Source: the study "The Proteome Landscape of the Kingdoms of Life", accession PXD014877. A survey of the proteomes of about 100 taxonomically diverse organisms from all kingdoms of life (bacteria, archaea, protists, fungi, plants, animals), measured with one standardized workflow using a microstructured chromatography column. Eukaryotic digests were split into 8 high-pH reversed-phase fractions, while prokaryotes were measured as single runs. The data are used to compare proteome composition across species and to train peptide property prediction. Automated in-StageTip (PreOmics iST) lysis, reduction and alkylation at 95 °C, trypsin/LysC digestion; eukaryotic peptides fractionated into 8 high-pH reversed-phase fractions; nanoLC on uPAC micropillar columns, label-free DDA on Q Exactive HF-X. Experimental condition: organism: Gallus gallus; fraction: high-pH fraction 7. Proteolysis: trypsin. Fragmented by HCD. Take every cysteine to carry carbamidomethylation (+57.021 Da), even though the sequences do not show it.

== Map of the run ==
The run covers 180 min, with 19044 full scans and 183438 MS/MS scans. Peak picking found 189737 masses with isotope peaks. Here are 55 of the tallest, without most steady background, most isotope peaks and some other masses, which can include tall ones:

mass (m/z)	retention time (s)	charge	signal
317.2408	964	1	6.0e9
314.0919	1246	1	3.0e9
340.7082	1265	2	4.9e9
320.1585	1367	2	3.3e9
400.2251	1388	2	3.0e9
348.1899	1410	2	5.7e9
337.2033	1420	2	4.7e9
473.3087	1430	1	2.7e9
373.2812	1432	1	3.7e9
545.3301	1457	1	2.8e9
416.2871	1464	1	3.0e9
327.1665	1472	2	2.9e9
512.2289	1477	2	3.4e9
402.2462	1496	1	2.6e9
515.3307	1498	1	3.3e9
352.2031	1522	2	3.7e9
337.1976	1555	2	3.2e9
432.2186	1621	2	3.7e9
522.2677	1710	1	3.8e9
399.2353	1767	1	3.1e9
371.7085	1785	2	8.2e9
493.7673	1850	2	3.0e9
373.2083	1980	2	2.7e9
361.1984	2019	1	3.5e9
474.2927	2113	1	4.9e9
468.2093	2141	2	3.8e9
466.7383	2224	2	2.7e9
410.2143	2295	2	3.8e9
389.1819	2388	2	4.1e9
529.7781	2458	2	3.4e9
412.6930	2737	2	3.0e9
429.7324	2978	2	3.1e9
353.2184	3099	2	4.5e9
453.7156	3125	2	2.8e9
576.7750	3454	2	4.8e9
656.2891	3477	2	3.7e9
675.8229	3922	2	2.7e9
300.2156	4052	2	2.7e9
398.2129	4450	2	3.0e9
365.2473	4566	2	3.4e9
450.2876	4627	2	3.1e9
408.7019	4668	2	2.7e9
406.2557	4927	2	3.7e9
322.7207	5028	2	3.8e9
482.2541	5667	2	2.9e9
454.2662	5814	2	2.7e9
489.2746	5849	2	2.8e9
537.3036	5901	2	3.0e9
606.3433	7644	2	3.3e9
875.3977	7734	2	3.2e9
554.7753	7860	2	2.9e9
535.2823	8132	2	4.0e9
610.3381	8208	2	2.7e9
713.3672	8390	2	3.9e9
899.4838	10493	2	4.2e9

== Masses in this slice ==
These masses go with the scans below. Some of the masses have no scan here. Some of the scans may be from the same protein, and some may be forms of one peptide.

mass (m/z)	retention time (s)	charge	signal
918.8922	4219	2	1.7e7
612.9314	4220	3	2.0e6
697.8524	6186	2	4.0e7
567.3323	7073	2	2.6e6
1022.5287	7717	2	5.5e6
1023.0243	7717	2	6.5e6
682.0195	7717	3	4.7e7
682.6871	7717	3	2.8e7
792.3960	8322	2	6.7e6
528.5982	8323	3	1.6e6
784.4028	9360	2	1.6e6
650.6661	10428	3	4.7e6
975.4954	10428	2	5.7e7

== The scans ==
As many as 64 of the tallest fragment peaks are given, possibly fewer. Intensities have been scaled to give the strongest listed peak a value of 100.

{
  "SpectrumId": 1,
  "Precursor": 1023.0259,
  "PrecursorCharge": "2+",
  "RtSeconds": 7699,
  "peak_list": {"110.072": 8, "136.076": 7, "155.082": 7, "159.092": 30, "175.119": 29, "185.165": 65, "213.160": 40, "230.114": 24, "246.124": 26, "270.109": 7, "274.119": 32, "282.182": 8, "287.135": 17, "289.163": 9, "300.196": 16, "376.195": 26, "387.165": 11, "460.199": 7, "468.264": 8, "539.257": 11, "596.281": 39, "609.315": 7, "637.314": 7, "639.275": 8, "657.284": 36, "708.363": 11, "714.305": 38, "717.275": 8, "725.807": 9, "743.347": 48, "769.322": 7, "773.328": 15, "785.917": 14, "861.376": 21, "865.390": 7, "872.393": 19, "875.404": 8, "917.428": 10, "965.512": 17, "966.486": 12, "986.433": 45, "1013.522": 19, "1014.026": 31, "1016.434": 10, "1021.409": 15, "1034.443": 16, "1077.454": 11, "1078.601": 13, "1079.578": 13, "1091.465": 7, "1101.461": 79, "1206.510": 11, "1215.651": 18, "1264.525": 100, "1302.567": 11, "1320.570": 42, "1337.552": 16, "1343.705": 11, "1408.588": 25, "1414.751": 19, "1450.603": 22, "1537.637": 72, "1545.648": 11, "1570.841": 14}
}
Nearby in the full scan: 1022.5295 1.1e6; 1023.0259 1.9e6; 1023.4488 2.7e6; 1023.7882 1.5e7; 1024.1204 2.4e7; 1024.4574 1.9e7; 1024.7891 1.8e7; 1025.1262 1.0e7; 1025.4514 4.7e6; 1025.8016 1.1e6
Peak labels:
- y1, 175.119
- y8, 965.512
- y9, 1078.601
- y10, 1215.651
- y11, 1343.705
- y12, 1414.751
- y14, 1570.841
- y14++, 785.917
- b3-H2O, 270.109
- precursor-H2O++, 1013.522
- precursor-NH3++, 1014.026
- imm. H, 110.072
Rank 1: EASSVGVAQHLTNTVFIDR via the M+1 peak, probable, 90%

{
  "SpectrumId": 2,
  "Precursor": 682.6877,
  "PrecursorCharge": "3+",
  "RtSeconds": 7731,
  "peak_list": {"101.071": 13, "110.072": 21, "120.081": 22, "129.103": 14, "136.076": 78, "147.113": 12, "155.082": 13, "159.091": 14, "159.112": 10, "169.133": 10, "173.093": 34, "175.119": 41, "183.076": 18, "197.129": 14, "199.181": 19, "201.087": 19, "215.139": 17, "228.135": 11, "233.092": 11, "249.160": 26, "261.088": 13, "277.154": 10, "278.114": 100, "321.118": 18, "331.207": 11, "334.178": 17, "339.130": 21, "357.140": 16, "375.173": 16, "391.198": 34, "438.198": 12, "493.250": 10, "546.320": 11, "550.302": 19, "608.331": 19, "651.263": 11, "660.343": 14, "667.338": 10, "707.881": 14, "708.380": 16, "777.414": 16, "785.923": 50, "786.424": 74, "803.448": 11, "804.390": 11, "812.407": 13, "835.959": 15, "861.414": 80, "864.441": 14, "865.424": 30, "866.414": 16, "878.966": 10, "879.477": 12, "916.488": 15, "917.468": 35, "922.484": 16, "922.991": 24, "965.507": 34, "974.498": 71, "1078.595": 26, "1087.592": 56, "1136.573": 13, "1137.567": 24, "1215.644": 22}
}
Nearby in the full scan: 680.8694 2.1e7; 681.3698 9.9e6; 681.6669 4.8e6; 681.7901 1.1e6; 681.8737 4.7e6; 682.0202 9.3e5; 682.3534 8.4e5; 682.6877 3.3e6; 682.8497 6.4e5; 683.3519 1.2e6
Peak labels:
- y1, 175.119
- y4, 550.302
- y7, 864.441
- y8, 965.507
- y9, 1078.595
- y10, 1215.644
- y10++, 608.331
- y12++, 707.881
- y14++, 785.923
- y16++, 878.966
- y17++, 922.484
- b2, 201.087
- y14-NH3++, 777.414
- b2-H2O, 183.076
- b4-H2O, 357.140
- b16-H2O++, 812.407
- a2, 173.093
- internal GVA, 228.135
- imm. Q, 101.071
- imm. H, 110.072
- imm. F, 120.081
- y12++ isotope, 708.380
- y14++ isotope, 786.424
- y17++ isotope, 922.991
Rank 1: EASSVGVAQHLTNTVFIDR via the M+2 peak, secure, 99%

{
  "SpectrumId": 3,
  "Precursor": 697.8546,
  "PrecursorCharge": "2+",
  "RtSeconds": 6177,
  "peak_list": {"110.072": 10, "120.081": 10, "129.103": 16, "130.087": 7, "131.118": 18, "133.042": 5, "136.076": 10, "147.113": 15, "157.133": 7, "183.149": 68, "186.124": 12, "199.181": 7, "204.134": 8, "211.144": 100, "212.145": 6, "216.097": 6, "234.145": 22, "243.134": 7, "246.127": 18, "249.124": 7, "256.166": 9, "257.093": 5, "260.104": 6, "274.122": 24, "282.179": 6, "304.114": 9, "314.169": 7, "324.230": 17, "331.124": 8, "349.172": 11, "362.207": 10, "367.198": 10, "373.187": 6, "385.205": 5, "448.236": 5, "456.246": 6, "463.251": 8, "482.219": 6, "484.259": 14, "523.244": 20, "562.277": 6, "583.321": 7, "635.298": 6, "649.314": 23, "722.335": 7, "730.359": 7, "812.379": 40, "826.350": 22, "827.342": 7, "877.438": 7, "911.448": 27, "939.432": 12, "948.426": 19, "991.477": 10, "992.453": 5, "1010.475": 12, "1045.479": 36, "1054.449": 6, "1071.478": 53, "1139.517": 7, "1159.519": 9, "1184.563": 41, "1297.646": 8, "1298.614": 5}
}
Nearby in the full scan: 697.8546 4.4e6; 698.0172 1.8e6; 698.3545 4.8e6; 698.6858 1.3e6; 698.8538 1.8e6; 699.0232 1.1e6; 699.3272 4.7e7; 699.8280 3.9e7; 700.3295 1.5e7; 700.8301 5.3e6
Peak labels:
- y1, 147.113
- y2, 234.145
- y3, 349.172
- y4, 448.236
- y6, 649.314
- y7, 812.379
- y8, 911.448
- y9, 1071.478
- y10, 1184.563
- y11, 1297.646
- b2, 211.144
- b3, 324.230
- b4, 484.259
- b5, 583.321
- y1-H2O, 129.103
- y1-NH3, 130.087
- y9-NH3, 1054.449
- a2, 183.149
- internal IC-CO, 246.127
- internal IC, 274.122
- imm. C(cam), 133.042
- imm. Y, 136.076
Rank 1: PLICVYSNVDSK, secure, 99%

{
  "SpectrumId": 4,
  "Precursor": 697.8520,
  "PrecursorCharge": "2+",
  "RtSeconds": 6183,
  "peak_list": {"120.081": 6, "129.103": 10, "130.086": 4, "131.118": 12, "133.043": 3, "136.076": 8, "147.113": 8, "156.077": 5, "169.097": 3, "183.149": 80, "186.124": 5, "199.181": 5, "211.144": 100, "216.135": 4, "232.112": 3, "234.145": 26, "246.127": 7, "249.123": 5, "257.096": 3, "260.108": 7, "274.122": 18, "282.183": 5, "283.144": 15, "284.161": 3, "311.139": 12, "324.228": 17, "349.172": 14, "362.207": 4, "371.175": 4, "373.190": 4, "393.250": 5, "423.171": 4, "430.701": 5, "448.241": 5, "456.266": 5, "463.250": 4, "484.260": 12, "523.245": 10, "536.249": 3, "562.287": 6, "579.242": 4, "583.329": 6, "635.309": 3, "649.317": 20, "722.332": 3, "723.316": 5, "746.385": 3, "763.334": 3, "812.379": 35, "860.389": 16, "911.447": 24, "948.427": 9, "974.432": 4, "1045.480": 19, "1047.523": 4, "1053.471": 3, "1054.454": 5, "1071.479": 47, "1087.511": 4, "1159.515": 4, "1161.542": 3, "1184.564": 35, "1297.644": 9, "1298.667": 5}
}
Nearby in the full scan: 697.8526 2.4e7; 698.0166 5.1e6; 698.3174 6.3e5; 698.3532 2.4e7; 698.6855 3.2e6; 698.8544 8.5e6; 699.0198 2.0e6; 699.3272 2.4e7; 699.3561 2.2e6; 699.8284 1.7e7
Same precursor as scan 3 and at about the same time. Recurring here: that scan's y3, y4, y6, y7, y8, y9, y10 and y11.
Peak labels:
- y1, 147.113
- y2, 234.145
- y3, 349.172
- y4, 448.241
- y5, 562.287
- y6, 649.317
- y7, 812.379
- y8, 911.447
- y9, 1071.479
- y9++, 536.249
- y10, 1184.564
- y11, 1297.644
- b2, 211.144
- b3, 324.228
- b4, 484.260
- b5, 583.329
- b6, 746.385
- y1-H2O, 129.103
- y1-NH3, 130.086
- y2-H2O, 216.135
- y9-H2O, 1053.471
- y9-NH3, 1054.454
- a2, 183.149
- a4, 456.266
- internal CV-CO, 232.112
- internal IC-CO, 246.127
- internal CV, 260.108
- internal IC, 274.122
- internal ICV, 373.190
- internal CVY, 423.171
- imm. C(cam), 133.043
- imm. Y, 136.076
Rank 1: PLICVYSNVDSK, secure, 99%

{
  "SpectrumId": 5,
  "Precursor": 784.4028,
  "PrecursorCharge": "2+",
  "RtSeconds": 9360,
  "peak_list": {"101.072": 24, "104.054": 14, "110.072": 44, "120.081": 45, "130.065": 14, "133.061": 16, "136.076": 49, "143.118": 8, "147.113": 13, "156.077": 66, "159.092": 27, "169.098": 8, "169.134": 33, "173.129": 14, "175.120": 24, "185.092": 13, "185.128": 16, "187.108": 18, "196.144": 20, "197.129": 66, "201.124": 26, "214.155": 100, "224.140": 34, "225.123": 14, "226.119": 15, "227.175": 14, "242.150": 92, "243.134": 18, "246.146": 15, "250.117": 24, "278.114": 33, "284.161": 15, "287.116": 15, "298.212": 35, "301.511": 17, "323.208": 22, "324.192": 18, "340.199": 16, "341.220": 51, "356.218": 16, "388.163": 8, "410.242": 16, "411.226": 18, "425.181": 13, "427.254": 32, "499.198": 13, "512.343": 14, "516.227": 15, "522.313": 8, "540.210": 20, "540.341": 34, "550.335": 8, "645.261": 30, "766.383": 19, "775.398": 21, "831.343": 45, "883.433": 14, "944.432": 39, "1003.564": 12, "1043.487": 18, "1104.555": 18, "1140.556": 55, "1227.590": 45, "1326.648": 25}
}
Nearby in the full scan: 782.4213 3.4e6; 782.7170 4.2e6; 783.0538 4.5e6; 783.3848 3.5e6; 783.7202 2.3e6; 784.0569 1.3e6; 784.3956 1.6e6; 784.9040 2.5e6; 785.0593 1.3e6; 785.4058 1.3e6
Peak labels:
- y1, 156.077
- y2, 287.116
- y3, 388.163
- y4, 516.227
- y5, 645.261
- y6, 831.343
- y7, 944.432
- y8, 1043.487
- y9, 1140.556
- y10, 1227.590
- y11, 1326.648
- b2, 242.150
- b3, 341.220
- y4-NH3, 499.198
- b2-H2O, 224.140
- b2-NH3, 225.123
- b3-H2O, 323.208
- b3-NH3, 324.192
- b4-H2O, 410.242
- b4-NH3, 411.226
- a1, 101.072
- a2, 214.155
- precursor-H2O++, 775.398
- internal VS-H2O, 169.098
- internal PV-CO, 169.134
- internal SP, 185.092
- internal VS, 187.108
- internal PV, 197.129
- internal VSP, 284.161
- imm. M, 104.054
- imm. H, 110.072
- imm. W, 159.092
Rank 1: QLVSPVLWEQTMH, secure, 99%

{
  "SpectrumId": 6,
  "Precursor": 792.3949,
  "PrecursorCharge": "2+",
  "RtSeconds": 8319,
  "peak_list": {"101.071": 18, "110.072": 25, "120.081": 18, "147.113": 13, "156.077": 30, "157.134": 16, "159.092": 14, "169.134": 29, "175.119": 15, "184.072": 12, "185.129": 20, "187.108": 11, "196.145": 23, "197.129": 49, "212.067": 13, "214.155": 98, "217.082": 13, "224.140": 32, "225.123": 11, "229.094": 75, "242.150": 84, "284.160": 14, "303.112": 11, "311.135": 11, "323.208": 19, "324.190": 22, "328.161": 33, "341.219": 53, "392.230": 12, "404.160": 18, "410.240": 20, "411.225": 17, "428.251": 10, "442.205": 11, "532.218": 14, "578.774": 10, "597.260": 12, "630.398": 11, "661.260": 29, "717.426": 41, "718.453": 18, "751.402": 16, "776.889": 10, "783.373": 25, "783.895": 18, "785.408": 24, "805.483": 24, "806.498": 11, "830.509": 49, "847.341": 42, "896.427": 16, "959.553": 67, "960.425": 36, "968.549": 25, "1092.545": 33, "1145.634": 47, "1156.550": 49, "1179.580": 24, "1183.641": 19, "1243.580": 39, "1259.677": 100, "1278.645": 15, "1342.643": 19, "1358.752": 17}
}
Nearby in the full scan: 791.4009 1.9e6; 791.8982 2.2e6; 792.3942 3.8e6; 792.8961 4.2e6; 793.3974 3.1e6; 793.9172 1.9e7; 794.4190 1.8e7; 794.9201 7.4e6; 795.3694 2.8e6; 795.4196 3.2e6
Against scan 5, the neutral mass is about 15.98 Da heavier. The peaks in common include scan 5's b2, b3 and y1. Moved by the same mass: scan 5's y4 to 532.218, y5 to 661.260, y6 to 847.341, y7 to 960.425, y9 to 1156.550.
Peak labels:
- y1, 156.077
- y2, 303.112
- y3, 404.160
- y4, 532.218
- y5, 661.260
- y6, 847.341
- y7, 960.425
- y9, 1156.550
- y9++, 578.774
- y10, 1243.580
- y11, 1342.643
- b2, 242.150
- b3, 341.219
- b4, 428.251
- y5-CH4SO, 597.260
- y7-CH4SO, 896.427
- y9-CH4SO, 1092.545
- y10-CH4SO, 1179.580
- y11-CH4SO, 1278.645
- b2-H2O, 224.140
- b2-NH3, 225.123
- b3-H2O, 323.208
- b3-NH3, 324.190
- b4-H2O, 410.240
- b4-NH3, 411.225
- a1, 101.071
- a2, 214.155
- internal PV-CO, 169.134
- internal VS, 187.108
- internal PV, 197.129
- internal VSP, 284.160
- imm. H, 110.072
- imm. W, 159.092
Rank 1: QLVSPVLWEQTM(ox)H, secure, 99%

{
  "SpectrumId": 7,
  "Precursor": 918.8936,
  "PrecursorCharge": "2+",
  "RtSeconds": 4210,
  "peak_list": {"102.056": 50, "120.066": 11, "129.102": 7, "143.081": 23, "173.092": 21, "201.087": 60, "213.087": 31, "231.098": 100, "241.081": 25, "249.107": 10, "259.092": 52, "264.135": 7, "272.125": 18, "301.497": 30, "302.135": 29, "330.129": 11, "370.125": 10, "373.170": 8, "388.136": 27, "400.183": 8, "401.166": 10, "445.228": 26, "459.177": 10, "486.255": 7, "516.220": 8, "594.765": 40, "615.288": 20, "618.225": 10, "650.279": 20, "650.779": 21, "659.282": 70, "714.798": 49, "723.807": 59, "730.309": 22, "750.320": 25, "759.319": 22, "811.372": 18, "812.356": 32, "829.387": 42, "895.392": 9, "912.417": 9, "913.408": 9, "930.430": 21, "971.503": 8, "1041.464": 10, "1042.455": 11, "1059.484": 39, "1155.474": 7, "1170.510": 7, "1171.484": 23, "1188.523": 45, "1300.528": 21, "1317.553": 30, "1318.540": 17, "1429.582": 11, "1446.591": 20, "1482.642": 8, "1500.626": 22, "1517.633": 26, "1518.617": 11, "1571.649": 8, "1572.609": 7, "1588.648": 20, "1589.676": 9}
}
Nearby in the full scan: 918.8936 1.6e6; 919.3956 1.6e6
Peak labels:
- y1, 120.066
- y2, 249.107
- b4, 516.220
- b5, 615.288
- b6, 730.309
- b7, 829.387
- b8, 930.430
- b9, 1059.484
- b10, 1188.523
- b10++, 594.765
- b11, 1317.553
- b11++, 659.282
- b12, 1446.591
- b12++, 723.807
- b13, 1517.633
- b13++, 759.319
- b14, 1588.648
- y1-H2O, 102.056
- y2-H2O, 231.098
- y3-H2O, 302.135
- y4-H2O, 373.170
- b7-H2O, 811.372
- b7-NH3, 812.356
- b8-H2O, 912.417
- b8-NH3, 913.408
- b9-H2O, 1041.464
- b9-NH3, 1042.455
- b10-H2O, 1170.510
- b10-NH3, 1171.484
- b11-NH3, 1300.528
- b11-H2O++, 650.279
- b11-NH3++, 650.779
- b12-NH3, 1429.582
- b12-H2O++, 714.798
- b13-NH3, 1500.626
- b13-H2O++, 750.320
- b14-NH3, 1571.649
- a2, 264.135
- internal AA, 143.081
- internal EA-CO, 173.092
- internal EA, 201.087
- internal EE-H2O, 241.081
- internal EE, 259.092
- internal EAA, 272.125
- internal EEA, 330.129
- internal EEE-H2O, 370.125
- internal EEE, 388.136
- internal EEAA, 401.166
Rank 1: QYSHVDVTEEEEAAET, secure, 99%

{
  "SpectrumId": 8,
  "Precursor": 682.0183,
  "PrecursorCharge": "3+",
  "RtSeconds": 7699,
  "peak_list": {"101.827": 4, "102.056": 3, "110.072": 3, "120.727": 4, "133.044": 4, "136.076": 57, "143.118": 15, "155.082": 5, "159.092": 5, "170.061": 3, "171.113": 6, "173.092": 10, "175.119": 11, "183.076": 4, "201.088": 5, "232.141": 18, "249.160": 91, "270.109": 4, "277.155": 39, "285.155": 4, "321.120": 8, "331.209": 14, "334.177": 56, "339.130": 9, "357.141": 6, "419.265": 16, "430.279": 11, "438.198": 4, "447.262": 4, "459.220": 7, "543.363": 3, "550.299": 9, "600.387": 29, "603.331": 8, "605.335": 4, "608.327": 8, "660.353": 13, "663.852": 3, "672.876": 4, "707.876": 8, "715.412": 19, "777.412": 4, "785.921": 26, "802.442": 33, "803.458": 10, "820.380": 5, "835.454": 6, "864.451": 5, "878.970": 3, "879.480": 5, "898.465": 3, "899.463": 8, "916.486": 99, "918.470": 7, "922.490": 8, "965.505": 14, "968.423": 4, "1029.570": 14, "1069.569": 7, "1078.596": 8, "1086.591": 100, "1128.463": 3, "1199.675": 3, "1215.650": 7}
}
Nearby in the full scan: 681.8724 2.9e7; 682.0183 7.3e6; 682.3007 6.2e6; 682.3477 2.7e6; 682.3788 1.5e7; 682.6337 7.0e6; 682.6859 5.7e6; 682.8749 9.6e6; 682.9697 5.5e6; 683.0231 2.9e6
Peak labels:
- y1, 175.119
- y4, 550.299
- y7, 864.451
- y8, 965.505
- y9, 1078.596
- y10, 1215.650
- y10++, 608.327
- y12++, 707.876
- y14++, 785.921
- y15++, 835.454
- y16++, 878.970
- y17++, 922.490
- b2, 201.088
- y11-NH3++, 663.852
- y14-NH3++, 777.412
- b2-H2O, 183.076
- b3-H2O, 270.109
- b4-H2O, 357.141
- a1, 102.056
- a2, 173.092
- imm. H, 110.072
Rank 1: EASSVGVAQHLTNTVFIDR, secure, 99%

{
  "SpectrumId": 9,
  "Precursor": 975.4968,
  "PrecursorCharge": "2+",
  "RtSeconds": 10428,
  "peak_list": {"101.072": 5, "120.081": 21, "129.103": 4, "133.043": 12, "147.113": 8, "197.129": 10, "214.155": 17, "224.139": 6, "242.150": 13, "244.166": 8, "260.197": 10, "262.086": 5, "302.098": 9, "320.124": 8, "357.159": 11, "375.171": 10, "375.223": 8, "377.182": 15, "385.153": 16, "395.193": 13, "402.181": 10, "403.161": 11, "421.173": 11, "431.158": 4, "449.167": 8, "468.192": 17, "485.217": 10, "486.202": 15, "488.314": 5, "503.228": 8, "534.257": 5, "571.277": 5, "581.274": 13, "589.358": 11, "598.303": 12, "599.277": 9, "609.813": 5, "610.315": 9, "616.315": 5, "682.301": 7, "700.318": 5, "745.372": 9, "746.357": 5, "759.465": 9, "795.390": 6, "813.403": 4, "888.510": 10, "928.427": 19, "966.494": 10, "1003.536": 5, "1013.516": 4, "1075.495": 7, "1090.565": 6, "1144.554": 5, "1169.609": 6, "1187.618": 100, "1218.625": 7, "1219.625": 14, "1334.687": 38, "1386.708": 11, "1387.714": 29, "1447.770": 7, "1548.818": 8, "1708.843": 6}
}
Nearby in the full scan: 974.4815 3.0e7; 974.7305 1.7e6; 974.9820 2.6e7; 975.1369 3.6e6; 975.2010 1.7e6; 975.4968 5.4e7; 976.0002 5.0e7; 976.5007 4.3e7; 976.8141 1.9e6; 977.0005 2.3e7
Peak labels:
- y1, 147.113
- y2, 260.197
- y3, 375.223
- y4, 488.314
- y5, 589.358
- y7, 759.465
- y8, 888.510
- y9, 1003.536
- y10, 1090.565
- y11, 1187.618
- y12, 1334.687
- y13, 1447.770
- y14, 1548.818
- y15, 1708.843
- b2, 242.150
- b3, 402.181
- b4, 503.228
- b5, 616.315
- y1-H2O, 129.103
- y11-H2O, 1169.609
- b2-H2O, 224.139
- b3-NH3, 385.153
- b4-H2O, 485.217
- b4-NH3, 486.202
- b5-H2O, 598.303
- b6-H2O, 745.372
- b6-NH3, 746.357
- a1, 101.072
- a2, 214.155
- precursor-H2O++, 966.494
- internal CT, 262.086
- internal DEG, 302.098
- internal LCT-H2O, 357.159
- internal LCT, 375.171
- imm. F, 120.081
- imm. C(cam), 133.043
Rank 1: QLCTLFPSDEGLTIDLK, secure, 99%

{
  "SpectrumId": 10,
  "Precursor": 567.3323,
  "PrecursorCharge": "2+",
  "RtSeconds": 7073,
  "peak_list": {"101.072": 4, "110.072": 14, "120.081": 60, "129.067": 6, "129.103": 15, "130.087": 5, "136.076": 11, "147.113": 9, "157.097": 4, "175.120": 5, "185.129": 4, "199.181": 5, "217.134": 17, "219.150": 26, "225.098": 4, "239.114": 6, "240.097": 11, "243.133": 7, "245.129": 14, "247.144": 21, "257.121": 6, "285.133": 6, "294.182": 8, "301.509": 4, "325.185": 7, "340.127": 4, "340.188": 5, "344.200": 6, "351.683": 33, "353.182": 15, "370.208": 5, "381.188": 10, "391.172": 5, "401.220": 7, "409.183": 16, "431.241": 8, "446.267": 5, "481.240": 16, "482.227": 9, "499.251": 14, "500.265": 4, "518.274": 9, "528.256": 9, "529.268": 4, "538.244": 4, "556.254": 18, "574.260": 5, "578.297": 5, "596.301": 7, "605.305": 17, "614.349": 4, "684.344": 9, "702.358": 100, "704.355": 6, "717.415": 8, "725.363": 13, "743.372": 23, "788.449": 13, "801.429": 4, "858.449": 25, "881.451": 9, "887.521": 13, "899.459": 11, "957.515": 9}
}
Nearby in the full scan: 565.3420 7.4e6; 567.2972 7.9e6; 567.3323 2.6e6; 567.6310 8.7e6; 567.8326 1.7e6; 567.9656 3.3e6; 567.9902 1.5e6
Peak labels:
- y1, 147.113
- y7, 717.415
- y8, 788.449
- y9, 887.521
- b2, 247.144
- y1-H2O, 129.103
- y1-NH3, 130.087
- a2, 219.150
- imm. F, 120.081
Rank 1: VFVASLAAVEK, probable, 90%

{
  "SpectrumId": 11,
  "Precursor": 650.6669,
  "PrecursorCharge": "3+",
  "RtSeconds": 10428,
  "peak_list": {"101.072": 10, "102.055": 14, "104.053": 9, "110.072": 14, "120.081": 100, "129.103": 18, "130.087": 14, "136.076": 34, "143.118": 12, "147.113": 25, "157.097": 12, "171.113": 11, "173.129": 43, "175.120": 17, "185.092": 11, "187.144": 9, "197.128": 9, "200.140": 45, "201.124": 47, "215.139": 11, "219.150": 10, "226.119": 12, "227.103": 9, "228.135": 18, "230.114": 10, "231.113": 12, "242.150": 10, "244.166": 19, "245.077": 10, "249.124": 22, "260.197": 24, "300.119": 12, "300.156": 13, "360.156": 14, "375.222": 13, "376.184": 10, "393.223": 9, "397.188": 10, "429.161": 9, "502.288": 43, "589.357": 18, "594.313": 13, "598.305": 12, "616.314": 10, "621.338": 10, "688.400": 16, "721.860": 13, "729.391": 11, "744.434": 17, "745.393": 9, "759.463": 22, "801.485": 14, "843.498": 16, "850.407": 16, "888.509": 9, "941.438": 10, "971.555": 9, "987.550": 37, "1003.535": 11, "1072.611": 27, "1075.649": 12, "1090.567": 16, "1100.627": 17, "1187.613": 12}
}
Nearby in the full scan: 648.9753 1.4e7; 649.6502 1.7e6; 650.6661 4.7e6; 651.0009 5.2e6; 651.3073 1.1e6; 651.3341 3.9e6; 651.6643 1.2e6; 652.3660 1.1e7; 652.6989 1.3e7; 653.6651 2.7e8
The same neutral mass as scan 9, at another charge and at about the same time. The peaks in common include that scan's y2, y3, y5, y7, y8, y9, y10 and y11.
Peak labels:
- y1, 147.113
- y2, 260.197
- y3, 375.222
- y5, 589.357
- y7, 759.463
- y8, 888.509
- y9, 1003.535
- y10, 1090.567
- y11, 1187.613
- y11++, 594.313
- b2, 242.150
- b5, 616.314
- y1-H2O, 129.103
- y1-NH3, 130.087
- b5-H2O, 598.305
- a1, 101.072
- internal PSD, 300.119
- internal EGL, 300.156
- internal PSDE, 429.161
- imm. E, 102.055
- imm. F, 120.081
Rank 1: QLCTLFPSDEGLTIDLK, secure, 99%

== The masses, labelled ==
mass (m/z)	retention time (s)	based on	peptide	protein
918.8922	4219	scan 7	QYSHVDVTEEEEAAET	MCAT
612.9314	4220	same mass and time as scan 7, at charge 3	QYSHVDVTEEEEAAET	MCAT
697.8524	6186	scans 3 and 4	PLICVYSNVDSK	MCAT
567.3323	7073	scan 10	VFVASLAAVEK	MCAT
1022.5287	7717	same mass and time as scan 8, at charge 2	EASSVGVAQHLTNTVFIDR	SREK1
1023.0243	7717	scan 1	EASSVGVAQHLTNTVFIDR via the M+1 peak	SREK1
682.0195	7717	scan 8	EASSVGVAQHLTNTVFIDR	SREK1
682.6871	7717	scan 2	EASSVGVAQHLTNTVFIDR via the M+2 peak	SREK1
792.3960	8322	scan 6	QLVSPVLWEQTM(ox)H	MCAT
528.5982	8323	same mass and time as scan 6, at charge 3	QLVSPVLWEQTM(ox)H	MCAT
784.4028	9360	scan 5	QLVSPVLWEQTMH	MCAT
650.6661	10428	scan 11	QLCTLFPSDEGLTIDLK	NONO
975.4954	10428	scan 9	QLCTLFPSDEGLTIDLK	NONO

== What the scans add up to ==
- Scans 3, 4, 5, 6, 7 and 10: 4 peptides of Malonyl-CoA-acyl carrier protein transacylase, mitochondrial (MCAT, A0A1D5PZK7). These scans cover residues 134-144, 303-314, 329-341 and 378-393 of its 393 residues.